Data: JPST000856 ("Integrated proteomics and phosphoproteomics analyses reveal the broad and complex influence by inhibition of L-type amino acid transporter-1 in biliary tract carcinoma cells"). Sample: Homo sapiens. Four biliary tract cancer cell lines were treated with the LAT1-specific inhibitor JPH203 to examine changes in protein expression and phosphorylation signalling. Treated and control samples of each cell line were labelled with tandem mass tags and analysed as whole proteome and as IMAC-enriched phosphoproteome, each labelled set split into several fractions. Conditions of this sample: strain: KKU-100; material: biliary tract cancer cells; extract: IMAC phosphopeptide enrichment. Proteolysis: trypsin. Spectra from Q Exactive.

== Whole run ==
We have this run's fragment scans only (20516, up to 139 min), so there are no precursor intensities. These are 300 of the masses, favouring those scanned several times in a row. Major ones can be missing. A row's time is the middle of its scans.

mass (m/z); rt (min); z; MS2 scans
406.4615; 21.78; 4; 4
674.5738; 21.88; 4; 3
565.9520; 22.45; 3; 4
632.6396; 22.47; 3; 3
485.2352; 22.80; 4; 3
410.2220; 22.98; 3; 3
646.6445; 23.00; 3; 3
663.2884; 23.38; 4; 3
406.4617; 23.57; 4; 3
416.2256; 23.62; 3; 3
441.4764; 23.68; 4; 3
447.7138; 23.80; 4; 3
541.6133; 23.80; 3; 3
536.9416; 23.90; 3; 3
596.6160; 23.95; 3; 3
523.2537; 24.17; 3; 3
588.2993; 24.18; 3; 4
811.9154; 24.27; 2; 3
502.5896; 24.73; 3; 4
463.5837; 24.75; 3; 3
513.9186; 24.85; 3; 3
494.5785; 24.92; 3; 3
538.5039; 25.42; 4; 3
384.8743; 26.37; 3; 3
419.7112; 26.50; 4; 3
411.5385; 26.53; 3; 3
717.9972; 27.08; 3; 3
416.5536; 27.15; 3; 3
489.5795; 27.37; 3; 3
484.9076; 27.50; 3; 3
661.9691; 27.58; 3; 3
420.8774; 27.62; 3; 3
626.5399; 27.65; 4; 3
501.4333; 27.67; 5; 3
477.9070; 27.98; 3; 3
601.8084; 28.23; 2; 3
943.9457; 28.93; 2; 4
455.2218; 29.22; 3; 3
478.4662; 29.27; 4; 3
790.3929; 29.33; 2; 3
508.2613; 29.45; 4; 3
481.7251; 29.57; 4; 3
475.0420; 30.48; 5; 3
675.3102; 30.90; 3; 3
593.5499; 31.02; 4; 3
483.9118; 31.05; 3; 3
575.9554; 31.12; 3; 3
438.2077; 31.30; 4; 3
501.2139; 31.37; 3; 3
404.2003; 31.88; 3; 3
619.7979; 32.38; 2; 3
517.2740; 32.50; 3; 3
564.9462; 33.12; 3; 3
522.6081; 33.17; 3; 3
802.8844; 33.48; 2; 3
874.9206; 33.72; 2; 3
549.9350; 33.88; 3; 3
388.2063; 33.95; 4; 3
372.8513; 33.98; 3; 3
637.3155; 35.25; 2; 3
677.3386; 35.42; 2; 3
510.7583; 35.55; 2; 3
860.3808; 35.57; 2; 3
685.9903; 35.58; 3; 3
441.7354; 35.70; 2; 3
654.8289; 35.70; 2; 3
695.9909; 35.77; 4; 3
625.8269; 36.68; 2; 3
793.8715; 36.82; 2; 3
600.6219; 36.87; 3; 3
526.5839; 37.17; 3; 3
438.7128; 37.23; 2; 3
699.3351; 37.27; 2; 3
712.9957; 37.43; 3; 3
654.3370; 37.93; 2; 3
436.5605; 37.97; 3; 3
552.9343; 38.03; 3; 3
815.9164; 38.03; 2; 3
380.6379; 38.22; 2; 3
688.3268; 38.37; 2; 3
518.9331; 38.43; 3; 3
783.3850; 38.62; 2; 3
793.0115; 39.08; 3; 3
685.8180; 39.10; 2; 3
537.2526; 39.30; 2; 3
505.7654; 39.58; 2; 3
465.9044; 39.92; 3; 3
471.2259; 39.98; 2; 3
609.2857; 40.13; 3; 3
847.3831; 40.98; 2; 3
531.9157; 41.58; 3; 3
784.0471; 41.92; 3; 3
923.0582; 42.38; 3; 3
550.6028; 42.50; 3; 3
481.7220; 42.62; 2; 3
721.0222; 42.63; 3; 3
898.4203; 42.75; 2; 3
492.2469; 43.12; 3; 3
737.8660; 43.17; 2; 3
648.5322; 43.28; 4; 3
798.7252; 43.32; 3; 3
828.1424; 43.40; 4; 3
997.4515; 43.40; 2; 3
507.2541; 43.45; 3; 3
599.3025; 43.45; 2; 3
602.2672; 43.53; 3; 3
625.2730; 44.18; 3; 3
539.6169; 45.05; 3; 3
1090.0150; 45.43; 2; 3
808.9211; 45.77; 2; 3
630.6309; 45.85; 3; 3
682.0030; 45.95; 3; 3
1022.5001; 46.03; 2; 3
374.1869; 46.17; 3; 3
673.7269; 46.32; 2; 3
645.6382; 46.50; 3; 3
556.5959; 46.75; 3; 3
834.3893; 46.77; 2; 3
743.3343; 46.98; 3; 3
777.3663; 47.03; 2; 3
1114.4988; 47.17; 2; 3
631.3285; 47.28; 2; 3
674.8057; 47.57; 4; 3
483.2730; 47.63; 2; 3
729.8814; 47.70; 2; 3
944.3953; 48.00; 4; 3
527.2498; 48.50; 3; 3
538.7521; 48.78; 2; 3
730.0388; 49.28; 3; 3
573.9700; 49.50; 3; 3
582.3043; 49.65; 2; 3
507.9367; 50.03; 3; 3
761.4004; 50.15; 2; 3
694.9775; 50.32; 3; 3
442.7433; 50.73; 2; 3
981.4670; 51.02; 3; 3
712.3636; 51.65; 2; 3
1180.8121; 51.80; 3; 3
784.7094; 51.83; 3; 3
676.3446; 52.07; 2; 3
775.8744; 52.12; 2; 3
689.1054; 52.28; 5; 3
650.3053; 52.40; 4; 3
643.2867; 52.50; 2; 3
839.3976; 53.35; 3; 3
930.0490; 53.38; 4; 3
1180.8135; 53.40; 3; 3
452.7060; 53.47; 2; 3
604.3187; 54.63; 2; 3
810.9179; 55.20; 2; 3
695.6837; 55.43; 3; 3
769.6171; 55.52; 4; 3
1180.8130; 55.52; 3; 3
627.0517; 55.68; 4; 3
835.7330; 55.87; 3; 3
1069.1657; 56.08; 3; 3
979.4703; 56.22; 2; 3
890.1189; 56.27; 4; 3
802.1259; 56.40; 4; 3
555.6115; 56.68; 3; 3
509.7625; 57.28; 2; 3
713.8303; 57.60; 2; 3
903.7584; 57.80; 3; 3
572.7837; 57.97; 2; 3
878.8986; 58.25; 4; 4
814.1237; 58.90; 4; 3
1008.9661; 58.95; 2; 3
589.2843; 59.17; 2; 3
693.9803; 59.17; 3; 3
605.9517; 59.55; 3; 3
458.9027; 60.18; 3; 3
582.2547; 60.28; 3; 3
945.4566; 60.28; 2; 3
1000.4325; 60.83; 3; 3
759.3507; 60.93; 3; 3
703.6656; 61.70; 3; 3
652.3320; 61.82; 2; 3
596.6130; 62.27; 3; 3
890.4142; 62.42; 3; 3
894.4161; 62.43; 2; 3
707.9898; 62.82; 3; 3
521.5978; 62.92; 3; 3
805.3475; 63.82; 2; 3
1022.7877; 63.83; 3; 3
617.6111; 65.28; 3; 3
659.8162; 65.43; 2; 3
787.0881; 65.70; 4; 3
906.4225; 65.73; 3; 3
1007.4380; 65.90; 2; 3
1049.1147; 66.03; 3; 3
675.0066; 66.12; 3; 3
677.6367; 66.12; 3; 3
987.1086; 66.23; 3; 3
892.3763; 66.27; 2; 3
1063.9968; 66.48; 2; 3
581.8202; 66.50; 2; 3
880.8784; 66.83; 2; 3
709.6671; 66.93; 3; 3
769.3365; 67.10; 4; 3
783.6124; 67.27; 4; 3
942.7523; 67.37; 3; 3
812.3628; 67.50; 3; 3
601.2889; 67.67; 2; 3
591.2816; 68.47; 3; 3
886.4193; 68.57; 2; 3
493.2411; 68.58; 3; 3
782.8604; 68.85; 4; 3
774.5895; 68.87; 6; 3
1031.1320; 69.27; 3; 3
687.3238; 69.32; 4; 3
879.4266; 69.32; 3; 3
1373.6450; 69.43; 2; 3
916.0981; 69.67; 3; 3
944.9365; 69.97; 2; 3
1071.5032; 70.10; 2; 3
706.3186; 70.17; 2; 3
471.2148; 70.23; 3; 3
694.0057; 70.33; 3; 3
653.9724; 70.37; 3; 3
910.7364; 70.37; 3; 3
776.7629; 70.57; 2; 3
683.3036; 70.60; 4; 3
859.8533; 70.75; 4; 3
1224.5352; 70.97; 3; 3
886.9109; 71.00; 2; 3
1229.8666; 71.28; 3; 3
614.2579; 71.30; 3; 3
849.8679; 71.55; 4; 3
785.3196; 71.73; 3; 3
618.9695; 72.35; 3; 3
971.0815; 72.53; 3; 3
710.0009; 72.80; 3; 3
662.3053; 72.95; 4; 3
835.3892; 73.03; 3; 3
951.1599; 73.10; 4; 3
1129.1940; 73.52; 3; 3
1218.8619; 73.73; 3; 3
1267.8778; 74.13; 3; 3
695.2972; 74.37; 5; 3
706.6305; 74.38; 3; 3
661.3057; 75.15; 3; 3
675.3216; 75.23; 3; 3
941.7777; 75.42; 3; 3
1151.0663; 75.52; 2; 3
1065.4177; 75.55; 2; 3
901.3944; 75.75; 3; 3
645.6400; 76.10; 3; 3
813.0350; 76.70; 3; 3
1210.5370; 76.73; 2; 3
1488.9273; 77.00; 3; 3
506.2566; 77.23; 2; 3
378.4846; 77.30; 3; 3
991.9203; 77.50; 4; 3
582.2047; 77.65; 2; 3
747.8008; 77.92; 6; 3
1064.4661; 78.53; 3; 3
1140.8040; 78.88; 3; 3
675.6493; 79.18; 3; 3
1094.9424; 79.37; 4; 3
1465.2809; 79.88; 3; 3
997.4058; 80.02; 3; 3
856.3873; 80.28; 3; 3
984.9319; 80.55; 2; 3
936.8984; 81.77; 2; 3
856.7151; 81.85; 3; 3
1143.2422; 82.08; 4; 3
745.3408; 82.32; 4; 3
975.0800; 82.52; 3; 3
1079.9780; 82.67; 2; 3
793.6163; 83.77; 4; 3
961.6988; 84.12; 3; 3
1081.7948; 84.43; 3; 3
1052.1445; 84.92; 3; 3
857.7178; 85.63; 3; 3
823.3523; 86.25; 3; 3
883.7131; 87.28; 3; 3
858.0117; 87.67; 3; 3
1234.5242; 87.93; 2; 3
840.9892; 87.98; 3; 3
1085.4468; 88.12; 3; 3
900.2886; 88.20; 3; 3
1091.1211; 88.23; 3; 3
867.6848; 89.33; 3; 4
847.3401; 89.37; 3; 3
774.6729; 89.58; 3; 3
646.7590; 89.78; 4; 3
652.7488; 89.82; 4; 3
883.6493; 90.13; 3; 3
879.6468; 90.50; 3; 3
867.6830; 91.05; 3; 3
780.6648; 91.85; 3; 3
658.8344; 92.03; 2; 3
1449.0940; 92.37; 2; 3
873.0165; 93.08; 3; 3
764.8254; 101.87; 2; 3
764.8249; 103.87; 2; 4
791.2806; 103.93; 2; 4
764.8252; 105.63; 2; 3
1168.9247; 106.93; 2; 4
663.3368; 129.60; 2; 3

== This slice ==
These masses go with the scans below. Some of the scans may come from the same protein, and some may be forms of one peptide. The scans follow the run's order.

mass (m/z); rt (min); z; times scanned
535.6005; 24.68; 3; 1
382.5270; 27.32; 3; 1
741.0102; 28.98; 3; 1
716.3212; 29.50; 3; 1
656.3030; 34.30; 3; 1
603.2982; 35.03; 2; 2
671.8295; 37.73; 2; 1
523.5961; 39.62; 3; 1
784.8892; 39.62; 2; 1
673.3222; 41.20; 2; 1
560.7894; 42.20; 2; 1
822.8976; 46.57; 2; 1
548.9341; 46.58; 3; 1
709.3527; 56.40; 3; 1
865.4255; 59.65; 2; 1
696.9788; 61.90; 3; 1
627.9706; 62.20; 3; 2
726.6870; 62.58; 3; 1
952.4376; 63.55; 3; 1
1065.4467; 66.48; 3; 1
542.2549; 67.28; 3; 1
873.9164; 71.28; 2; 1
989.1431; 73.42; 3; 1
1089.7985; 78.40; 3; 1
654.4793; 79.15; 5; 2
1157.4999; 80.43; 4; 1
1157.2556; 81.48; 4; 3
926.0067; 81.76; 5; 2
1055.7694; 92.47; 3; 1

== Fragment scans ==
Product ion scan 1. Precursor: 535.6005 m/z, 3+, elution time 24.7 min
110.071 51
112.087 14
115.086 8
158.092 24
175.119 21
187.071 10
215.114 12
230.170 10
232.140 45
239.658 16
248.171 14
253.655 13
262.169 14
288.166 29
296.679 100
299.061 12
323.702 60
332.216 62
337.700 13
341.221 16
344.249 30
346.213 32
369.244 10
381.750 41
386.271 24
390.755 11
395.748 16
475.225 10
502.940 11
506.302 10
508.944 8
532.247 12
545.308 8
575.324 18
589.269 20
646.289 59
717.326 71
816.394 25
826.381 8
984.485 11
Peak identities:
  175.119 y1 +R
  232.140 y2 +G
  475.225 y5 +GGE
  532.247 y6 +G
  589.269 y7 +G
  646.289 y8 +G
  717.326 y9 +A
  816.394 y10 +V
  386.271 b1 +[+229.1629]-R
  262.169 b2++ +H
  158.092 y1-NH3
  215.114 y2-NH3
  984.485 y12-H3PO4
  506.302 b2-NH3
  253.655 b2-NH3++
  296.679 b3-H3PO4++
  346.213 b4-H3PO4++
  395.748 b5-H3PO4++
  545.308 b10-H3PO4++
  502.940 precursor-H3PO4+++
  187.071 int GE
  110.071 imm H
  112.087 imm R-NH3
  230.170 whole tag
Candidate sequences:
#1 [+229.1629]-RHS[+79.9663]VVAGGGGGEGR [near certain]
Source protein: La-related protein 1 (LARP1, Q6PKG0)

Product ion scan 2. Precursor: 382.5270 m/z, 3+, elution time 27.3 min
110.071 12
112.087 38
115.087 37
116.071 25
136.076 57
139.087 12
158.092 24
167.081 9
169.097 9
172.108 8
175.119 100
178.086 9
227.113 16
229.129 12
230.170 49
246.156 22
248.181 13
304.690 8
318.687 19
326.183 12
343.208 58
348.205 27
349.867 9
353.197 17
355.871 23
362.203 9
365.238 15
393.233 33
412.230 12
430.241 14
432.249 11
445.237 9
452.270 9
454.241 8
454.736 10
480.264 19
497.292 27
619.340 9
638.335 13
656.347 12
Peak identities:
  175.119 y1 +R
  246.156 y2 +A
  343.208 y3 +P
  172.108 y3++
  393.233 b1 +[+229.1629]-Y
  480.264 b2 +S
  318.687 b3++ +R
  158.092 y1-NH3
  229.129 y2-NH3
  326.183 y3-NH3
  412.230 y4-H3PO4
  619.340 b3-NH3
  353.197 b4-H3PO4++
  365.238 a1
  452.270 a2
  349.867 precursor-H3PO4+++
  169.097 int PA
  112.087 imm R-NH3
  136.076 imm Y
  230.170 whole tag
Candidate sequences:
#1 [+229.1629]-YSRS[+79.9663]PAR [near certain]
Source protein: CLK4-associating serine/arginine rich protein (CLASRP, Q8N2M8)

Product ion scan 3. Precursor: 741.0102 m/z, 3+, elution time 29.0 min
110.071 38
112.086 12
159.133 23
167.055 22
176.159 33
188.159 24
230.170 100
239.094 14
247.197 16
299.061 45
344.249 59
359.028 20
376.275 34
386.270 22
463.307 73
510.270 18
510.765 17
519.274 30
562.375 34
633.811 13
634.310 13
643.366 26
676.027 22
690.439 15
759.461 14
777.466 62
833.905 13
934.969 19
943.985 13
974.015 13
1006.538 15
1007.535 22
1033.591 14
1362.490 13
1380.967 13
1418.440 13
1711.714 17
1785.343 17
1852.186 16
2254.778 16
Peak identities:
  376.275 y1 +K[+229.1629]
  463.307 y2 +S
  562.375 y3 +V
  690.439 y4 +Q
  386.270 b1 +[+229.1629]-R
  759.461 y5-H3PO4
  519.274 b7-H3PO4++
  633.811 b9-H3PO4++
  110.071 imm H
  112.086 imm R-NH3
  230.170 whole tag
  634.310 b9-H3PO4++ isotope
Candidate sequences:
#1 [+229.1629]-RSRSHS[+79.9663]DNDS[+79.9663]QVSK[+229.1629] [likely]
#2 [+229.1629]-RS[+79.9663]RSHSDNDS[+79.9663]QVSK[+229.1629] [long shot]
#3 [+229.1629]-RSRS[+79.9663]HSDNDS[+79.9663]QVSK[+229.1629] [long shot]
Localization is not certain.
Source protein: a variant or close relative of Serine/arginine-rich splicing factor 10 (SRSF10, O75494)

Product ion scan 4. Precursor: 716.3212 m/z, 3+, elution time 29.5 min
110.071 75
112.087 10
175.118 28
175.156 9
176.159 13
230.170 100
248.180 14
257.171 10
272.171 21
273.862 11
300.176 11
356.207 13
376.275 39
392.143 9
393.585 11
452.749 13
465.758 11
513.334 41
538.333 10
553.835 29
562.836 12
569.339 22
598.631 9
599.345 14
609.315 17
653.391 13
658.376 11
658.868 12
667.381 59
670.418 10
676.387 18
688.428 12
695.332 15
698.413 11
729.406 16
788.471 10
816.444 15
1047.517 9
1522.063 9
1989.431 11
Peak identities:
  376.275 y1 +K[+229.1629]
  513.334 y2 +H
  257.171 y2++
  729.406 y4 +SE
  816.444 y5 +S
  1047.517 y7 +AC[+57.0215]
  356.207 y4-H2O++
  599.345 b4-H3PO4
  300.176 b4-H3PO4++
  698.413 b5-H3PO4
  110.071 imm H
  112.087 imm R-NH3
  230.170 whole tag
Candidate sequences:
#1 [+229.1629]-SRGS[+79.9663]VHS[+79.9663]AC[+57.0215]SSEHK[+229.1629] [toss-up]
#2 [+229.1629]-S[+79.9663]RGSVHS[+79.9663]AC[+57.0215]SSEHK[+229.1629] [toss-up]
Localization is not certain.
Source protein: Trafficking protein particle complex subunit 10 (TRAPPC10, P48553)

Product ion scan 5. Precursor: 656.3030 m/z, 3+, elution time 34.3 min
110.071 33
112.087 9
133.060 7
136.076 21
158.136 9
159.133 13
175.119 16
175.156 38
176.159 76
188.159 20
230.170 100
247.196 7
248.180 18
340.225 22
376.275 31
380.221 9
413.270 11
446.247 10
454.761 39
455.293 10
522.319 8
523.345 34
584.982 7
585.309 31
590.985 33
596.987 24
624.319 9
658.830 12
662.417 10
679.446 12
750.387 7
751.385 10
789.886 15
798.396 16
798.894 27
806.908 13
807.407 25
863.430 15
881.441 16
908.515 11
Peak identities:
  376.275 y1 +K[+229.1629]
  523.345 y2 +F
  679.446 y3 +R
  340.225 y3++
  908.515 y5 +ND
  454.761 y5++
  624.319 y8++ +HSD
  662.417 y3-NH3
  446.247 y5-NH3++
  658.830 y9-H3PO4++
  455.293 b2-H3PO4
  110.071 imm H
  112.087 imm R-NH3
  230.170 whole tag
Candidate sequences:
#1 [+229.1629]-S[+79.9663]RS[+79.9663]HSDNDRFK[+229.1629] [likely]
#2 [+229.1629]-S[+79.9663]RSHS[+79.9663]DNDRFK[+229.1629] [long shot]
Localization is not certain.
Source protein: Serine/arginine-rich splicing factor 10 (SRSF10, O75494)

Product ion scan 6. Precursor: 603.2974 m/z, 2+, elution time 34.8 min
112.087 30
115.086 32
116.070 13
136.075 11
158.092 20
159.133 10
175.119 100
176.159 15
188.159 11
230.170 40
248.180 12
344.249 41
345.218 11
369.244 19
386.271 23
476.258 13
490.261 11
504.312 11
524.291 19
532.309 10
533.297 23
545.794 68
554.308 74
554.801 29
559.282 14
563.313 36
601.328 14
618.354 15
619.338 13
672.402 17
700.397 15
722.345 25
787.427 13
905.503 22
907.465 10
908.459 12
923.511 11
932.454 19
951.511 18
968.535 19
Peak identities:
  175.119 y1 +R
  490.261 y4 +VSE
  386.271 b1 +[+229.1629]-R
  158.092 y1-NH3
  559.282 y5-H3PO4
  722.345 y6-H3PO4
  532.309 b2-NH3
  618.354 b3-H3PO4
  554.308 precursor-H3PO4++
  112.087 imm R-NH3
  136.075 imm Y
  230.170 whole tag
Candidate sequences:
#1 [+229.1629]-RYS[+79.9663]VSER [very likely]
Source protein: Histone-lysine N-methyltransferase 2A (KMT2A, Q03164) (or a close relative)

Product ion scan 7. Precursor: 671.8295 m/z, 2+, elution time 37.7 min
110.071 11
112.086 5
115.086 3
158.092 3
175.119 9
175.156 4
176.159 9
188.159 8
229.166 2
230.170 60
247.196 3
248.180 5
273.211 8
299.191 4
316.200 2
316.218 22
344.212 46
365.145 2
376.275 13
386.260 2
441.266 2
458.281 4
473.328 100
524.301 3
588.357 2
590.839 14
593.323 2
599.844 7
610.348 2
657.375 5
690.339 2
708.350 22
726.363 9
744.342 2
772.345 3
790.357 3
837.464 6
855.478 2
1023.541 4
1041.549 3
Peak identities:
  376.275 y1 +K[+229.1629]
  473.328 y2 +P
  588.357 y3 +D
  344.212 b1 +[+229.1629]-N
  441.266 b2 +P
  657.375 y4-H3PO4
  524.301 b3-CH4SO
  772.345 b5-H3PO4
  316.218 a1
  230.170 whole tag
Candidate sequences:
#1 [+229.1629]-NPM[+15.9949]S[+79.9663]DPK[+229.1629] [near certain]
Source protein: Nuclear pore complex protein Nup98-Nup96 (NUP98, P52948)

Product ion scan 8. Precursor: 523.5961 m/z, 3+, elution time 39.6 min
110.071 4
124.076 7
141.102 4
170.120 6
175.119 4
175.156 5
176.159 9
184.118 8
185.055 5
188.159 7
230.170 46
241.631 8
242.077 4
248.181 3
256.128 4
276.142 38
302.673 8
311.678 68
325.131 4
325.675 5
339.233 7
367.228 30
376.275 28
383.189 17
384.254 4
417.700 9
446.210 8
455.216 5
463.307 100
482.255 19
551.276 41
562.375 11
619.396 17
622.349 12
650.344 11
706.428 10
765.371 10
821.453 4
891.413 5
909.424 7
Peak identities:
  376.275 y1 +K[+229.1629]
  463.307 y2 +S
  562.375 y3 +V
  619.396 y4 +G
  706.428 y5 +S
  821.453 y6 +D
  367.228 b1 +[+229.1629]-H
  184.118 b1++
  482.255 b2 +D
  241.631 b2++
  325.131 b3++ +S[+79.9663]
  551.276 b3-H3PO4
  276.142 b3-H3PO4++
  650.344 b4-H3PO4
  325.675 b4-H3PO4++
  765.371 b5-H3PO4
  383.189 b5-H3PO4++
  909.424 b7-H3PO4
  455.216 b7-H3PO4++
  339.233 a1
  110.071 imm H
  230.170 whole tag
Candidate sequences:
#1 [+229.1629]-HDS[+79.9663]VDSGVSK[+229.1629] [near certain]
Source protein: Vasculin-like protein 1 (GPBP1L1, Q9HC44)

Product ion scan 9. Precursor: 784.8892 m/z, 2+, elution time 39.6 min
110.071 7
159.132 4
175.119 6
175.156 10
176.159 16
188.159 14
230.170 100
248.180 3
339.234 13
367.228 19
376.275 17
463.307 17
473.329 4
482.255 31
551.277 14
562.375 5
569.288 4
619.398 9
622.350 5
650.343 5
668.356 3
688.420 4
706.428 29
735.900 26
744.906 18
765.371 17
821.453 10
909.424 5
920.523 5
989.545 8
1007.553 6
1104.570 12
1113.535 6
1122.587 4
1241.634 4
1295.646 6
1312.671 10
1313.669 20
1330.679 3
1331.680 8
Same neutral mass as scan 8, at another charge and at about the same time. Shared peaks include scan 8's b1, b2, y1, y2, y3, y4, y5 and y6.
Peak identities:
  376.275 y1 +K[+229.1629]
  463.307 y2 +S
  562.375 y3 +V
  619.398 y4 +G
  706.428 y5 +S
  821.453 y6 +D
  920.523 y7 +V
  367.228 b1 +[+229.1629]-H
  482.255 b2 +D
  688.420 y5-H2O
  989.545 y8-H3PO4
  1104.570 y9-H3PO4
  551.277 b3-H3PO4
  650.343 b4-H3PO4
  765.371 b5-H3PO4
  909.424 b7-H3PO4
  339.234 a1
  735.900 precursor-H3PO4++
  110.071 imm H
  230.170 whole tag
Candidate sequences:
#1 [+229.1629]-HDS[+79.9663]VDSGVSK[+229.1629] [near certain]
Source protein: Vasculin-like protein 1 (GPBP1L1, Q9HC44)

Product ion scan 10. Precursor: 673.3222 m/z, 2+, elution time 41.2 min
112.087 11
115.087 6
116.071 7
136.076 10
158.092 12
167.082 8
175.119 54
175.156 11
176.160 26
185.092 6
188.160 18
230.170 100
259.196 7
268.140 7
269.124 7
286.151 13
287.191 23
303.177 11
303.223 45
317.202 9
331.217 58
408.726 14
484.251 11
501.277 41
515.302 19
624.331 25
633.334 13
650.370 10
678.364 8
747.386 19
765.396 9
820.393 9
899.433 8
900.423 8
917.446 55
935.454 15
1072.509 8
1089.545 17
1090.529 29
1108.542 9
Peak identities:
  175.119 y1 +R
  303.177 y2 +Q
  501.277 y4 +PT
  331.217 b1 +[+229.1629]-T
  515.302 b3 +PS
  678.364 b4 +Y
  158.092 y1-NH3
  286.151 y2-NH3
  484.251 y4-NH3
  820.393 y7-H3PO4
  917.446 y8-H3PO4
  747.386 b5-H3PO4
  303.223 a1
  650.370 a4
  624.331 precursor-H3PO4++
  167.082 int PS-H2O
  185.092 int PS
  112.087 imm R-NH3
  136.076 imm Y
  230.170 whole tag
Candidate sequences:
#1 [+229.1629]-TPSYS[+79.9663]PTQR [near certain]
Source protein: Histone-lysine N-methyltransferase 2A (KMT2A, Q03164)

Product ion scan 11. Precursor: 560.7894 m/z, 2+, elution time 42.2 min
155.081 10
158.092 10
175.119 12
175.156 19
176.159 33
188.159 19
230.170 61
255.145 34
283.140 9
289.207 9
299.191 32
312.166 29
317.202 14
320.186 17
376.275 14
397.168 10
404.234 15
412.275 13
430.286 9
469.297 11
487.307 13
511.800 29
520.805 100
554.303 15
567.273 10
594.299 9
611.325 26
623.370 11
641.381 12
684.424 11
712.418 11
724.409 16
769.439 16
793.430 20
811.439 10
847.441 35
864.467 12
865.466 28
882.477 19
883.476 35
Peak identities:
  175.119 y1 +R
  554.303 y6
  611.325 y7 +G
  724.409 y8 +L
  397.168 b1 +[+229.1629]-S[+79.9663]
  567.273 b3 +LG
  158.092 y1-NH3
  255.145 y2-NH3
  312.166 y3-NH3
  594.299 y7-NH3
  412.275 b2-H3PO4
  469.297 b3-H3PO4
  623.370 b5-H3PO4
  511.800 precursor-H3PO4++
  283.140 int GPGA
  230.170 whole tag
Candidate sequences:
#1 [+229.1629]-S[+79.9663]LGPGAGPR [near certain]
Source protein: Endonuclease III-like protein 1 (NTHL1, P78549)

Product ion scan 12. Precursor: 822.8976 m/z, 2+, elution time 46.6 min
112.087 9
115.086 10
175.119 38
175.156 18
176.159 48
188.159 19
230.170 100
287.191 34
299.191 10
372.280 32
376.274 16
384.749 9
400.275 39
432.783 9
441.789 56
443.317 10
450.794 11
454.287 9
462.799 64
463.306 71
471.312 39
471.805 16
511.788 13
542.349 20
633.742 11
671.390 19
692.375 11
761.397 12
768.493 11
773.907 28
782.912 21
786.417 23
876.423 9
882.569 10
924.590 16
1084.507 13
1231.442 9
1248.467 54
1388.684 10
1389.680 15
Peak identities:
  376.274 y1 +K[+229.1629]
  463.306 y2 +S
  692.375 y5 +GGD
  287.191 b1 +[+229.1629]-G
  400.275 b2 +L
  471.312 b3 +A
  542.349 b4 +A
  671.390 b5 +E
  786.417 b6 +D
  761.397 y6-H3PO4
  876.423 y7-H3PO4
  1084.507 b10-H3PO4
  372.280 a2
  443.317 a3
  773.907 precursor-H3PO4++
  230.170 whole tag
Candidate sequences:
#1 [+229.1629]-GLAAEDS[+79.9663]GGDSK[+229.1629] [near certain]
Source protein: N-alpha-acetyltransferase 10 (NAA10, P41227)

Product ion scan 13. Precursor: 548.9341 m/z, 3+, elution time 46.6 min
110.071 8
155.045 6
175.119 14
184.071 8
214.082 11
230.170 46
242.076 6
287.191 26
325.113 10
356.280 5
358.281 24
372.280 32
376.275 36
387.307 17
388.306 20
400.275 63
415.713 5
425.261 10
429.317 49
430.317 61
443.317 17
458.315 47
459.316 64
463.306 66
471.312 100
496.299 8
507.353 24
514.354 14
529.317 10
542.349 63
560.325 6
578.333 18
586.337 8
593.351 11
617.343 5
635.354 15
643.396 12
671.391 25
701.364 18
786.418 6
Same neutral mass as scan 12, in a different charge state and at about the same time. Shared peaks include scan 12's b1, b2, b3, b4, b5, b6, y1 and y2.
Peak identities:
  376.275 y1 +K[+229.1629]
  463.306 y2 +S
  578.333 y3 +D
  635.354 y4 +G
  287.191 b1 +[+229.1629]-G
  400.275 b2 +L
  471.312 b3 +A
  542.349 b4 +A
  671.391 b5 +E
  786.418 b6 +D
  560.325 y3-H2O
  617.343 y4-H2O
  372.280 a2
  443.317 a3
  514.354 a4
  643.396 a5
  230.170 whole tag
Candidate sequences:
#1 [+229.1629]-GLAAEDS[+79.9663]GGDSK[+229.1629] [near certain]
Source protein: N-alpha-acetyltransferase 10 (NAA10, P41227)

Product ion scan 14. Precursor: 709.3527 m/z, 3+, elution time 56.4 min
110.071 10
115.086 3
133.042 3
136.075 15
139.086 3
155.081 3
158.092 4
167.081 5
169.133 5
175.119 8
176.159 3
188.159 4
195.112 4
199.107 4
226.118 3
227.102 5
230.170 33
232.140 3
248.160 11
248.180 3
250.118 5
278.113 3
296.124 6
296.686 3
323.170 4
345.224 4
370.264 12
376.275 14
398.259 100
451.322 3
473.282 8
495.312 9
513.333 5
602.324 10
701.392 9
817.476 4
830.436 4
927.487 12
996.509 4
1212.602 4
Peak identities:
  175.119 y1 +R
  232.140 y2 +G
  345.224 y3 +L
  473.282 y4 +Q
  602.324 y5 +E
  701.392 y6 +V
  830.436 y7 +E
  927.487 y8 +P
  398.259 b2 +[+229.1629]-PA
  495.312 b3 +P
  817.476 b6 +PPQ
  158.092 y1-NH3
  996.509 y9-H3PO4
  370.264 a2
  195.112 int PP
  199.107 int PE-CO
  226.118 int PQ
  227.102 int PE
  323.170 int PPQ
  230.170 whole tag
Candidate sequences:
#1 [+229.1629]-PAPPPQSQS[+79.9663]PEVEQLGR [very likely]
#2 [+229.1629]-PAPPPQS[+79.9663]QSPEVEQLGR [long shot]
Localization is not certain.
Source protein: Nuclear pore complex protein Nup98-Nup96 (NUP98, P52948)

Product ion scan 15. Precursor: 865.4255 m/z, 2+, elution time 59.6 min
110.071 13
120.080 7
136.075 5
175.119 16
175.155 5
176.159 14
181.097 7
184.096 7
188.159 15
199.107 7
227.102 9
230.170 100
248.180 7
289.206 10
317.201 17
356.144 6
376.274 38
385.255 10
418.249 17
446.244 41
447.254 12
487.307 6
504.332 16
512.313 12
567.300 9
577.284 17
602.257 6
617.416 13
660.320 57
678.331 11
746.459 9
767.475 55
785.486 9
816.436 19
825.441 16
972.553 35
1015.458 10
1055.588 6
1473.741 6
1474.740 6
Peak identities:
  376.274 y1 +K[+229.1629]
  504.332 y2 +Q
  617.416 y3 +L
  746.459 y4 +E
  972.553 y6 +PE
  317.201 b1 +[+229.1629]-S
  446.244 b2 +E
  577.284 b3 +M
  487.307 y2-NH3
  1055.588 y7-H3PO4
  660.320 b4-H3PO4
  1015.458 b7-H3PO4
  289.206 a1
  418.249 a2
  816.436 precursor-H3PO4++
  199.107 int PE-CO
  227.102 int PE
  356.144 int PEE
  230.170 whole tag
Candidate sequences:
#1 [+229.1629]-SEMT[+79.9663]PEELQK[+229.1629] [near certain]
Source protein: Small nuclear ribonucleoprotein Sm D2 (SNRPD2, P62316)

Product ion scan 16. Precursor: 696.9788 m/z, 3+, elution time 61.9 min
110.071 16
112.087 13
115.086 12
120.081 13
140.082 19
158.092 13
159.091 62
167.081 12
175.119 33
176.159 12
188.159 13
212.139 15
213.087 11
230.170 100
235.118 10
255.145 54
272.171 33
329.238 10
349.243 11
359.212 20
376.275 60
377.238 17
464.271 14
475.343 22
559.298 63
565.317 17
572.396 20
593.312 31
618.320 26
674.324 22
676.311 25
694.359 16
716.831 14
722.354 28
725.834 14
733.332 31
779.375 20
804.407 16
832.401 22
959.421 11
Peak identities:
  175.119 y1 +R
  272.171 y2 +P
  559.298 y4 +TW
  674.324 y5 +D
  377.238 b1 +[+229.1629]-F
  464.271 b2 +S
  593.312 b3 +E
  722.354 b4 +E
  779.375 b5 +G
  158.092 y1-NH3
  255.145 y2-NH3
  959.421 y8-H3PO4
  716.831 b11-H3PO4++
  349.243 a1
  565.317 a3
  694.359 a4
  112.087 imm R-NH3
  120.081 imm F
  159.091 imm W
  230.170 whole tag
Candidate sequences:
#1 [+229.1629]-FSEEGPRS[+79.9663]TDDTWPR [toss-up]
#2 [+229.1629]-FSEEGPRST[+79.9663]DDTWPR [toss-up]
Localization is not certain.
Source protein: Rab11 family-interacting protein 5 (RAB11FIP5, Q9BXF6)

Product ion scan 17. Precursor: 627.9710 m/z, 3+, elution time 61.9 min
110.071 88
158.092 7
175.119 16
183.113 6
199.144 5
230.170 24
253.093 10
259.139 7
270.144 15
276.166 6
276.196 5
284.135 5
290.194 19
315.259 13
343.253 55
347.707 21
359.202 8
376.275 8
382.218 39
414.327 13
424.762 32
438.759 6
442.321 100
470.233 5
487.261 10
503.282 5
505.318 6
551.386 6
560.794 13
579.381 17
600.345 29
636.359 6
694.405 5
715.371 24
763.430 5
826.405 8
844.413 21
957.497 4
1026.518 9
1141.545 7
Peak identities:
  175.119 y1 +R
  276.166 y2 +T
  343.253 b1 +[+229.1629]-L
  442.321 b2 +V
  579.381 b3 +H
  290.194 b3++
  694.405 b4 +D
  347.707 b4++
  158.092 y1-NH3
  259.139 y2-NH3
  359.202 y3-CH4SO
  487.261 y4-CH4SO
  600.345 y5-CH4SO
  715.371 y6-CH4SO
  844.413 y7-CH4SO
  957.497 y8-CH4SO
  763.430 b5-H3PO4
  382.218 b5-H3PO4++
  438.759 b6-H3PO4++
  503.282 b7-H3PO4++
  560.794 b8-H3PO4++
  315.259 a1
  414.327 a2
  551.386 a3
  253.093 int HD
  110.071 imm H
  230.170 whole tag
Candidate sequences:
#1 [+229.1629]-LVHDS[+79.9663]LEDLQM[+15.9949]TR [near certain]
Source protein: Polyamine-transporting ATPase 13A3 (ATP13A3, Q9H7F0)

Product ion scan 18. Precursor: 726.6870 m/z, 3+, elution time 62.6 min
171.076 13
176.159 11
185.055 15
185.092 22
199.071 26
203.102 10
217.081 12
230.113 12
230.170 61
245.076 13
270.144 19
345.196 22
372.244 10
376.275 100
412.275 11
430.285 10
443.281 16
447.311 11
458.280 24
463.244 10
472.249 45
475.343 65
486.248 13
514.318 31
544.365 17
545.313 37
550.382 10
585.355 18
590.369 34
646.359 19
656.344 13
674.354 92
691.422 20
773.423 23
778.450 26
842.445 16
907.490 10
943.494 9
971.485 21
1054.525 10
Peak identities:
  376.275 y1 +K[+229.1629]
  475.343 y2 +V
  590.369 y3 +D
  691.422 y4 +T
  778.450 y5 +S
  907.490 y6 +E
  345.196 b1 +[+229.1629]-D
  458.280 b2 +L
  545.313 b3 +S
  674.354 b4 +E
  773.423 b5 +V
  656.344 b4-H2O
  842.445 b6-H3PO4
  971.485 b7-H3PO4
  430.285 a2
  646.359 a4
  185.092 int TT-H2O
  199.071 int SE-H2O
  203.102 int TT
  217.081 int SE
  230.170 whole tag
Candidate sequences:
#1 [+229.1629]-DLSEVS[+79.9663]ETTESTDVK[+229.1629] [very likely]
Source protein: N-alpha-acetyltransferase 10 (NAA10, P41227)

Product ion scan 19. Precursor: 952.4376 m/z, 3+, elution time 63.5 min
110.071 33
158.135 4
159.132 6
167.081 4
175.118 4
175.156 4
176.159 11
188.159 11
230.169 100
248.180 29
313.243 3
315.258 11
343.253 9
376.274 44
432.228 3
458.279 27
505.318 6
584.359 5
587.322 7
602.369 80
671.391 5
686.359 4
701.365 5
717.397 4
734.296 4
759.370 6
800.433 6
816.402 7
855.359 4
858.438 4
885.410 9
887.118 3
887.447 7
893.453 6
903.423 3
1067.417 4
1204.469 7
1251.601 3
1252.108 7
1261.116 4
Peak identities:
  175.118 y1 +R
  432.228 b2 +[+229.1629]-SD
  759.370 b5 +TPE
  858.438 b6 +V
  800.433 b13++
  110.071 imm H
  230.169 whole tag
Candidate sequences:
#1 [+229.1629]-SDTPEVHPPLPISQS[+79.9663]PENESNDR as its M+1 isotope [toss-up]
#2 [+229.1629]-SDTPEVHPPLPISQSPENES[+79.9663]NDR as its M+1 isotope [long shot]
Localization is not certain.
Source protein: Histone-lysine N-methyltransferase 2A (KMT2A, Q03164), if the peptide is right

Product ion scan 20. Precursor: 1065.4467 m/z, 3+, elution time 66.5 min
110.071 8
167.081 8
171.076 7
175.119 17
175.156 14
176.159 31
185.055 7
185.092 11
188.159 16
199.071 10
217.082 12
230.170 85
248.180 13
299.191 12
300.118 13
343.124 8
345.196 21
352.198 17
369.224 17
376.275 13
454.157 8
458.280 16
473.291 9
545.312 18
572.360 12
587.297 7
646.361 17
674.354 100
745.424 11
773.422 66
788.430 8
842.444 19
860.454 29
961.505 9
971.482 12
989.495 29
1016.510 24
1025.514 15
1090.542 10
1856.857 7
Peak identities:
  345.196 b1 +[+229.1629]-D
  458.280 b2 +L
  545.312 b3 +S
  674.354 b4 +E
  773.422 b5 +V
  860.454 b6 +S
  989.495 b7 +E
  1090.542 b8 +T
  842.444 b6-H2O
  971.482 b7-H2O
  646.361 a4
  745.424 a5
  961.505 a7
  199.071 int SE-H2O
  217.082 int SE
  473.291 int K[+229.1629]D
  572.360 int DVK[+229.1629]
  230.170 whole tag
Candidate sequences:
#1 [+229.1629]-DLSEVSETT[+79.9663]ESTDVK[+229.1629]DSSEASDS[+79.9663]AS [long shot]
#2 [+229.1629]-DLSEVSETT[+79.9663]ESTDVK[+229.1629]DSSEAS[+79.9663]DSAS [long shot]
#3 [+229.1629]-DLSEVSETT[+79.9663]ESTDVK[+229.1629]DSS[+79.9663]EASDSAS [long shot]
#4 [+229.1629]-DLSEVSETT[+79.9663]ESTDVK[+229.1629]DS[+79.9663]SEASDSAS [long shot]
Localization is not certain.
Source protein: N-alpha-acetyltransferase 10 (NAA10, P41227), if the peptide is right

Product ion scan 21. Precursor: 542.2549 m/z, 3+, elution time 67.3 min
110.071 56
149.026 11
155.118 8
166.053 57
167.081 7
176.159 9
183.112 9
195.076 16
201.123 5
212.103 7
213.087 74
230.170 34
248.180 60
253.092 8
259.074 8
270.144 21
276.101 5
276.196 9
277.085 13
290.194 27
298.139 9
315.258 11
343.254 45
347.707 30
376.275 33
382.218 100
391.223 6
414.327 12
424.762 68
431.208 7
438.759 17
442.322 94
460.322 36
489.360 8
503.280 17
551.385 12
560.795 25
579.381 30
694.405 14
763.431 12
Against scan 17, the neutral mass is about 257.15 Da lighter. The peaks in common include that scan's b1, b2, b3, b3++, b4 and b4++.
Peak identities:
  166.053 y1 +M[+15.9949]
  343.254 b1 +[+229.1629]-L
  442.322 b2 +V
  579.381 b3 +H
  290.194 b3++
  694.405 b4 +D
  347.707 b4++
  431.208 b5++ +S[+79.9663]
  276.101 y2-H2O
  277.085 y2-NH3
  763.431 b5-H3PO4
  382.218 b5-H3PO4++
  438.759 b6-H3PO4++
  503.280 b7-H3PO4++
  560.795 b8-H3PO4++
  315.258 a1
  414.327 a2
  551.385 a3
  253.092 int HD
  110.071 imm H
  230.170 whole tag
Candidate sequences:
#1 [+229.1629]-LVHDS[+79.9663]LEDLQM[+15.9949] [near certain]
Source protein: Polyamine-transporting ATPase 13A3 (ATP13A3, Q9H7F0)

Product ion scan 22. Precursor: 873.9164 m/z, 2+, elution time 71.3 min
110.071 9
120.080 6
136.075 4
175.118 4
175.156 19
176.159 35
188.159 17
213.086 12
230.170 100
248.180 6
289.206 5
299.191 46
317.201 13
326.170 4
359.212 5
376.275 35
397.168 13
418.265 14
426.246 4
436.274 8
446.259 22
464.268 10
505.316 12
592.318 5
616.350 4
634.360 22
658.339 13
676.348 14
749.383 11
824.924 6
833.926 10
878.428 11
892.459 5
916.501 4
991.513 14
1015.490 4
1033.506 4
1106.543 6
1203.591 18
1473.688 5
Peak identities:
  376.275 y1 +K[+229.1629]
  505.316 y2 +E
  634.360 y3 +E
  749.383 y4 +D
  878.428 y5 +E
  991.513 y6 +I
  1106.543 y7 +D
  1203.591 y8 +P
  397.168 b1 +[+229.1629]-S[+79.9663]
  616.350 y3-H2O
  446.259 b2-H3PO4
  658.339 b4-H3PO4
  1015.490 b7-H3PO4
  824.924 precursor-H3PO4++
  326.170 int PDI
  120.080 imm F
  230.170 whole tag
Candidate sequences:
#1 [+229.1629]-S[+79.9663]FPDIEDEEK[+229.1629] [near certain]
Source protein: Zinc finger protein 318 (ZNF318, Q5VUA4)

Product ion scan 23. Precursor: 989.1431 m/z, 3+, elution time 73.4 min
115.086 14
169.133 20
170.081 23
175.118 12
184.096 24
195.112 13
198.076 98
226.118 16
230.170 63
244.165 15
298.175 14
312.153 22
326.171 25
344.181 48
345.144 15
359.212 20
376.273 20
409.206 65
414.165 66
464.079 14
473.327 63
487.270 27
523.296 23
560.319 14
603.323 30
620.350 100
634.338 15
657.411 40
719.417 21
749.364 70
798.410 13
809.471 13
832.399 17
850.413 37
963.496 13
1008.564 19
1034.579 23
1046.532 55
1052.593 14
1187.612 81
Peak identities:
  175.118 y1 +R
  523.296 y5
  620.350 y6 +P
  719.417 y7 +V
  1187.612 y11
  798.410 y15++
  359.212 b1 +[+229.1629]-E
  487.270 b2 +Q
  634.338 b3 +F
  749.364 b4 +D
  850.413 b5 +T
  963.496 b6 +L
  603.323 y6-NH3
  832.399 b5-H2O
  1046.532 b7-H3PO4
  195.112 int PP
  312.153 int PVD
  326.171 int EVP
  409.206 int PPVD
  230.170 whole tag
Candidate sequences:
#1 [+229.1629]-EQFDTLT[+79.9663]PEPPVDPNQEVPPGPPR [near certain]
Source protein: La-related protein 1 (LARP1, Q6PKG0)

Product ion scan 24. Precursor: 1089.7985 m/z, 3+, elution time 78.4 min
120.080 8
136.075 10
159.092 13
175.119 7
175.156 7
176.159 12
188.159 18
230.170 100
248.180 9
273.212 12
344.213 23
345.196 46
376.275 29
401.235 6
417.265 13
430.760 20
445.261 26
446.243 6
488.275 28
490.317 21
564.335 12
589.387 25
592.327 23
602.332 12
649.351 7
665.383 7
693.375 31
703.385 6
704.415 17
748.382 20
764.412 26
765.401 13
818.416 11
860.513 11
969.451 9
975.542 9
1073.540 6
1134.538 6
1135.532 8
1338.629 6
Peak identities:
  376.275 y1 +K[+229.1629]
  490.317 y2 +N
  589.387 y3 +V
  704.415 y4 +D
  860.513 y5 +R
  430.760 y5++
  975.542 y6 +D
  488.275 y6++
  602.332 y8++ +ID
  748.382 y10++ +YE
  344.213 b1 +[+229.1629]-N
  445.261 b2 +T
  592.327 b3 +F
  693.375 b4 +T
  764.412 b5 +A
  1073.540 y7-NH3
  969.451 y14-H3PO4++
  1134.538 b8-H3PO4
  417.265 a2
  564.335 a3
  665.383 a4
  120.080 imm F
  136.075 imm Y
  159.092 imm W
  230.170 whole tag
  1135.532 b8-H3PO4 isotope
Candidate sequences:
#1 [+229.1629]-NTFTAWS[+79.9663]DEES[+79.9663]DYEIDDRDVNK[+229.1629] [very likely]
Source protein: La-related protein 1 (LARP1, Q6PKG0)

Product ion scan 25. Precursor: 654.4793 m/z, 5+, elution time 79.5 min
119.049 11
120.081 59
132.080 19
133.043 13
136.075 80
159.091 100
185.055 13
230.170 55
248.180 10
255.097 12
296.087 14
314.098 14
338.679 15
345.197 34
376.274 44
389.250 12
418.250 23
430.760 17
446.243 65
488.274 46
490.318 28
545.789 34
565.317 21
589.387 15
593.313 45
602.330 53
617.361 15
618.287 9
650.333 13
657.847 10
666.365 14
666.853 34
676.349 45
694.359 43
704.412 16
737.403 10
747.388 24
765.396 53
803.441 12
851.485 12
Compared with scan 24, the neutral mass is about 0.99 Da heavier. Recurring here: scan 24's y1, y2, y3, y4, y5++, y6++ and y8++. Moved by the same mass: that scan's b1 to 345.197.
Peak identities:
  376.274 y1 +K[+229.1629]
  490.318 y2 +N
  589.387 y3 +V
  704.412 y4 +D
  430.760 y5++ +R
  488.274 y6++ +D
  545.789 y7++ +D
  602.330 y8++ +I
  666.853 y9++ +E
  345.197 b1 +[+229.1629]-N[+0.9840]
  657.847 y9-H2O++
  120.081 imm F
  136.075 imm Y
  159.091 imm W
  230.170 whole tag
Candidate sequences:
#1 [+229.1629]-N[+0.9840]T[+79.9663]FT[+79.9663]AWSDEESDYEIDDRDVNK[+229.1629] [likely]
#2 [+229.1629]-NT[+79.9663]FT[+79.9663]AWSDEESDYEIDDRDVNK[+229.1629] as its M+1 isotope [long shot]
#3 [+229.1629]-NTFTAWS[+79.9663]DEES[+79.9663]DYEIDDRDVNK[+229.1629] as its M+1 isotope [long shot]
Source protein: La-related protein 1 (LARP1, Q6PKG0), if the peptide is right

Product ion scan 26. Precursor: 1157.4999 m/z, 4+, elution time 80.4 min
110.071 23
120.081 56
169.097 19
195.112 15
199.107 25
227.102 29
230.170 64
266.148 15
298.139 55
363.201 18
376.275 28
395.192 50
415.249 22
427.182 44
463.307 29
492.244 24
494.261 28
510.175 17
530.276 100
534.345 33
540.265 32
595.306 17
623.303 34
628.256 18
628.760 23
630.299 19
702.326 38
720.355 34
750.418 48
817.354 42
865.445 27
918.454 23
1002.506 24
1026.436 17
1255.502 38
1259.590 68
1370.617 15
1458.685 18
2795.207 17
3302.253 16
Peak identities:
  376.275 y1 +K[+229.1629]
  463.307 y2 +S
  534.345 y3 +A
  750.418 y5 +SE
  865.445 y6 +D
  1002.506 y7 +H
  1259.590 y9 +PC[+57.0215]
  630.299 y9++
  1458.685 y11 +AQ
  415.249 b2 +[+229.1629]-GQ
  530.276 b3 +N[+0.9840]
  702.326 b5 +GD
  817.354 b6 +D
  1370.617 y10-NH3
  169.097 int PA
  195.112 int PP
  199.107 int EP-CO
  227.102 int EP
  266.148 int PPA
  298.139 int PAE
  363.201 int PPPA
  395.192 int PPAE
  427.182 int PEAE
  492.244 int PPPAE
  494.261 int PPAEV
  510.175 int PC[+57.0215]HD
  540.265 int PEAEL
  623.303 int PPAEVE
  110.071 imm H
  120.081 imm F
  230.170 whole tag
Candidate sequences:
#1 [+229.1629]-GQN[+0.9840]GDDS[+79.9663]SAGGDFPPPAEVEPT[+79.9663]PEAELLAQPC[+57.0215]HDSEASK[+229.1629] as its M+1 isotope [very likely]
Source protein: Protein HEXIM1 (HEXIM1, O94992)

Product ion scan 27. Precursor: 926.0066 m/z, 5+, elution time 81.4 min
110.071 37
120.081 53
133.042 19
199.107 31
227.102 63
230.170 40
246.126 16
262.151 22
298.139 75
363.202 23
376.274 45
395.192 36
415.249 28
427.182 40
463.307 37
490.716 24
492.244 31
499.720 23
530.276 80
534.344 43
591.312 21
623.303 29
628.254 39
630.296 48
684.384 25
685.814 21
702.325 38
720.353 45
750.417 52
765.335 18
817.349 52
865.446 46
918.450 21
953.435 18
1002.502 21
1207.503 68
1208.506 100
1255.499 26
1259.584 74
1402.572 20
Peak identities:
  376.274 y1 +K[+229.1629]
  463.307 y2 +S
  534.344 y3 +A
  750.417 y5 +SE
  865.446 y6 +D
  1002.502 y7 +H
  1259.584 y9 +PC[+57.0215]
  630.296 y9++
  415.249 b2 +[+229.1629]-GQ
  530.276 b3 +N[+0.9840]
  702.325 b5 +GD
  817.349 b6 +D
  685.814 y10-NH3++
  199.107 int EP-CO
  227.102 int EP
  298.139 int PAE
  363.202 int PPPA
  395.192 int PPAE
  427.182 int PEAE
  492.244 int PPPAE
  591.312 int PPPAEV
  623.303 int PPAEVE
  110.071 imm H
  120.081 imm F
  133.042 imm C(cam)
  230.170 whole tag
Candidate sequences:
#1 [+229.1629]-GQN[+0.9840]GDDS[+79.9663]SAGGDFPPPAEVEPT[+79.9663]PEAELLAQPC[+57.0215]HDSEASK[+229.1629] [very likely]
Source protein: Protein HEXIM1 (HEXIM1, O94992)

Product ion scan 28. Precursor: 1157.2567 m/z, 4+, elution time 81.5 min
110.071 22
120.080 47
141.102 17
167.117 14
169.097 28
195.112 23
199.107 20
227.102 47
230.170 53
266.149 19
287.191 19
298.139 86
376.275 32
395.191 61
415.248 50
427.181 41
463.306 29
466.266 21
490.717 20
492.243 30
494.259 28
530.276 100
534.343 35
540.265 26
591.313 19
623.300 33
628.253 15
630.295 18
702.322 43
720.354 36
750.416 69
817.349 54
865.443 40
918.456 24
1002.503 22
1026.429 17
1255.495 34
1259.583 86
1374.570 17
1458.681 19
The same neutral mass as scan 27, at another charge and at about the same time. The peaks in common include scan 27's y1, y2, y3, y5, y6, y7, y9 and y9++.
Peak identities:
  376.275 y1 +K[+229.1629]
  463.306 y2 +S
  534.343 y3 +A
  750.416 y5 +SE
  865.443 y6 +D
  1002.503 y7 +H
  1259.583 y9 +PC[+57.0215]
  630.295 y9++
  1458.681 y11 +AQ
  287.191 b1 +[+229.1629]-G
  415.248 b2 +Q
  530.276 b3 +N[+0.9840]
  702.322 b5 +GD
  817.349 b6 +D
  141.102 int PA-CO
  167.117 int PP-CO
  169.097 int PA
  195.112 int PP
  199.107 int EP-CO
  227.102 int EP
  266.149 int PPA
  298.139 int PAE
  395.191 int PPAE
  427.181 int PEAE
  492.243 int PPPAE
  494.259 int PPAEV
  540.265 int PEAEL
  591.313 int PPPAEV
  623.300 int PPAEVE
  110.071 imm H
  120.080 imm F
  230.170 whole tag
Candidate sequences:
#1 [+229.1629]-GQN[+0.9840]GDDS[+79.9663]SAGGDFPPPAEVEPT[+79.9663]PEAELLAQPC[+57.0215]HDSEASK[+229.1629] [very likely]
Source protein: Protein HEXIM1 (HEXIM1, O94992)

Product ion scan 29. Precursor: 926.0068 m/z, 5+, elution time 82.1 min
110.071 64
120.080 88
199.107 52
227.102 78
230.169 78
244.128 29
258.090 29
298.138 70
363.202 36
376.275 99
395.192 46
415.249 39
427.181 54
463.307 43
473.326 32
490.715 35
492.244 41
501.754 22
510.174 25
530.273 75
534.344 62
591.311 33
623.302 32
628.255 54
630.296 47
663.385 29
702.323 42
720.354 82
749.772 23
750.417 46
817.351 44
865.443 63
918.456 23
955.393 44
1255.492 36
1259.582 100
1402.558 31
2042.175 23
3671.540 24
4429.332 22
The same neutral mass as scan 28, at another charge. Recurring here: that scan's b6, y1, y2, y3, y5, y6, y9 and y9++.
Peak identities:
  376.275 y1 +K[+229.1629]
  463.307 y2 +S
  534.344 y3 +A
  663.385 y4 +E
  750.417 y5 +S
  865.443 y6 +D
  501.754 y7++ +H
  1259.582 y9 +PC[+57.0215]
  630.296 y9++
  415.249 b2 +[+229.1629]-GQ
  530.273 b3 +N[+0.9840]
  702.323 b5 +GD
  817.351 b6 +D
  199.107 int EP-CO
  227.102 int EP
  258.090 int PC[+57.0215]
  298.138 int PAE
  363.202 int PPPA
  395.192 int PPAE
  427.181 int PEAE
  492.244 int PPPAE
  510.174 int PC[+57.0215]HD
  591.311 int PPPAEV
  623.302 int PPAEVE
  110.071 imm H
  120.080 imm F
  230.169 whole tag
Candidate sequences:
#1 [+229.1629]-GQN[+0.9840]GDDS[+79.9663]SAGGDFPPPAEVEPT[+79.9663]PEAELLAQPC[+57.0215]HDSEASK[+229.1629] [very likely]
Source protein: Protein HEXIM1 (HEXIM1, O94992)

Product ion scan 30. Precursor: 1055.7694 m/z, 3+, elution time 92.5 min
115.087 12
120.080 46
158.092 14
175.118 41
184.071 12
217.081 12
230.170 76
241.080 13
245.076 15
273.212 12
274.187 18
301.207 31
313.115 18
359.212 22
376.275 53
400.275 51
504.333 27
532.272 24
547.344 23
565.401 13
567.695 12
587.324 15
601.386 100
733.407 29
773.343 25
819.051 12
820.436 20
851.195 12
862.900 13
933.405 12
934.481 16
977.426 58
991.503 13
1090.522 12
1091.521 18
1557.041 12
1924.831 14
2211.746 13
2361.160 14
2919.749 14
Peak identities:
  175.118 y1 +R
  274.187 y2 +V
  532.272 y4 +EE
  301.207 b1 +[+229.1629]-A
  400.275 b2 +V
  547.344 b3 +F
  733.407 b5 +GE
  820.436 b6 +S
  934.481 b8 +GG
  991.503 b9 +G
  158.092 y1-NH3
  773.343 y7-H3PO4
  977.426 y9-H3PO4
  1090.522 y10-H3PO4
  273.212 a1
  217.081 int ES
  245.076 int ED
  120.080 imm F
  230.170 whole tag
Candidate sequences:
#1 [+229.1629]-AVFGESGGGGGS[+79.9663]GEDEQFLGFGS[+79.9663]DEEVR [very likely]
Source protein: Histone-lysine N-methyltransferase 2A (KMT2A, Q03164)

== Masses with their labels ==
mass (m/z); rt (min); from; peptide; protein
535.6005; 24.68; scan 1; [+229.1629]-RHS[+79.9663]VVAGGGGGEGR; LARP1
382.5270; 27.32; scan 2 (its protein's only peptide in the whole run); [+229.1629]-YSRS[+79.9663]PAR; CLASRP (rests on one peptide)
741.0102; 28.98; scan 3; [+229.1629]-RSRSHS[+79.9663]DNDS[+79.9663]QVSK[+229.1629] (site uncertain); a variant or close relative of SRSF10
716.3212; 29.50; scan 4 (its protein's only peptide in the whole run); [+229.1629]-SRGS[+79.9663]VHS[+79.9663]AC[+57.0215]SSEHK[+229.1629] (site uncertain); TRAPPC10 (rests on one peptide)
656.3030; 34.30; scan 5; [+229.1629]-S[+79.9663]RS[+79.9663]HSDNDRFK[+229.1629] (site uncertain); SRSF10
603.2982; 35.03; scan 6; [+229.1629]-RYS[+79.9663]VSER; KMT2A (or a close relative)
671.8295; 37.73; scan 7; [+229.1629]-NPM[+15.9949]S[+79.9663]DPK[+229.1629]; NUP98
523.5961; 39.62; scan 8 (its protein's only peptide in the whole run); [+229.1629]-HDS[+79.9663]VDSGVSK[+229.1629]; GPBP1L1 (rests on one peptide)
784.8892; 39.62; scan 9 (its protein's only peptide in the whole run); [+229.1629]-HDS[+79.9663]VDSGVSK[+229.1629]; GPBP1L1 (rests on one peptide)
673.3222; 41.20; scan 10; [+229.1629]-TPSYS[+79.9663]PTQR; KMT2A
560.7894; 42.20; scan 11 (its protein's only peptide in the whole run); [+229.1629]-S[+79.9663]LGPGAGPR; NTHL1 (rests on one peptide)
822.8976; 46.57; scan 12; [+229.1629]-GLAAEDS[+79.9663]GGDSK[+229.1629]; NAA10
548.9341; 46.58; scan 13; [+229.1629]-GLAAEDS[+79.9663]GGDSK[+229.1629]; NAA10
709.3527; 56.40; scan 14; [+229.1629]-PAPPPQSQS[+79.9663]PEVEQLGR (site uncertain); NUP98
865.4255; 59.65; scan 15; [+229.1629]-SEMT[+79.9663]PEELQK[+229.1629]; SNRPD2
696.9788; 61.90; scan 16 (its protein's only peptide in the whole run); [+229.1629]-FSEEGPRS[+79.9663]TDDTWPR (site uncertain); RAB11FIP5 (rests on one peptide)
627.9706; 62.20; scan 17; [+229.1629]-LVHDS[+79.9663]LEDLQM[+15.9949]TR; ATP13A3
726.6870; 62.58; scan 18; [+229.1629]-DLSEVS[+79.9663]ETTESTDVK[+229.1629]; NAA10
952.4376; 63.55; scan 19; [+229.1629]-SDTPEVHPPLPISQS[+79.9663]PENESNDR as its M+1 isotope (uncertain); KMT2A, if the peptide is right
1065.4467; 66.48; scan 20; [+229.1629]-DLSEVSETT[+79.9663]ESTDVK[+229.1629]DSSEASDS[+79.9663]AS (only a guess); NAA10, if the peptide is right
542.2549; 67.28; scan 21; [+229.1629]-LVHDS[+79.9663]LEDLQM[+15.9949]; ATP13A3
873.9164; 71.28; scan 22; [+229.1629]-S[+79.9663]FPDIEDEEK[+229.1629]; ZNF318
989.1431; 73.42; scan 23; [+229.1629]-EQFDTLT[+79.9663]PEPPVDPNQEVPPGPPR; LARP1
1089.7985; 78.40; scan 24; [+229.1629]-NTFTAWS[+79.9663]DEES[+79.9663]DYEIDDRDVNK[+229.1629]; LARP1
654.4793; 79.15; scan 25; [+229.1629]-N[+0.9840]T[+79.9663]FT[+79.9663]AWSDEESDYEIDDRDVNK[+229.1629] (uncertain); LARP1, if the peptide is right
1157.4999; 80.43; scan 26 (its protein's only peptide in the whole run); [+229.1629]-GQN[+0.9840]GDDS[+79.9663]SAGGDFPPPAEVEPT[+79.9663]PEAELLAQPC[+57.0215]HDSEASK[+229.1629] as its M+1 isotope; HEXIM1 (rests on one peptide)
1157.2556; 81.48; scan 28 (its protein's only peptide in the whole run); [+229.1629]-GQN[+0.9840]GDDS[+79.9663]SAGGDFPPPAEVEPT[+79.9663]PEAELLAQPC[+57.0215]HDSEASK[+229.1629]; HEXIM1 (rests on one peptide)
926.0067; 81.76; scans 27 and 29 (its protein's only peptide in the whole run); [+229.1629]-GQN[+0.9840]GDDS[+79.9663]SAGGDFPPPAEVEPT[+79.9663]PEAELLAQPC[+57.0215]HDSEASK[+229.1629]; HEXIM1 (rests on one peptide)
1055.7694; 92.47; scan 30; [+229.1629]-AVFGESGGGGGS[+79.9663]GEDEQFLGFGS[+79.9663]DEEVR; KMT2A

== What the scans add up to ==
- Scans 1, 23 and 24: 3 peptides of La-related protein 1 (LARP1, Q6PKG0). These scans cover residues 621-642, 718-741 and 1038-1051 of its 1096 residues. Scan 25 may belong here too.
- Scans 3 and 5: 2 peptides of Serine/arginine-rich splicing factor 10 (SRSF10, O75494) or of its close relatives.
- Scans 6, 10 and 30: 3 peptides of Histone-lysine N-methyltransferase 2A (KMT2A, Q03164). These scans cover residues 131-158, 530-536 and 2147-2155 of its 3969 residues. 1 of the peptides could also come from a close relative. Scan 19 may belong here too.
- Scans 7 and 14: 2 peptides of Nuclear pore complex protein Nup98-Nup96 (NUP98, P52948). These scans cover residues 521-527 and 926-942 of its 1817 residues.
- Scans 12, 13 and 18: 2 peptides of N-alpha-acetyltransferase 10 (NAA10, P41227). These scans cover residues 199-225 of its 235 residues. Scan 20 may belong here too.
- Scans 17 and 21: 2 peptides of Polyamine-transporting ATPase 13A3 (ATP13A3, Q9H7F0). These scans cover residues 813-825 of its 1226 residues.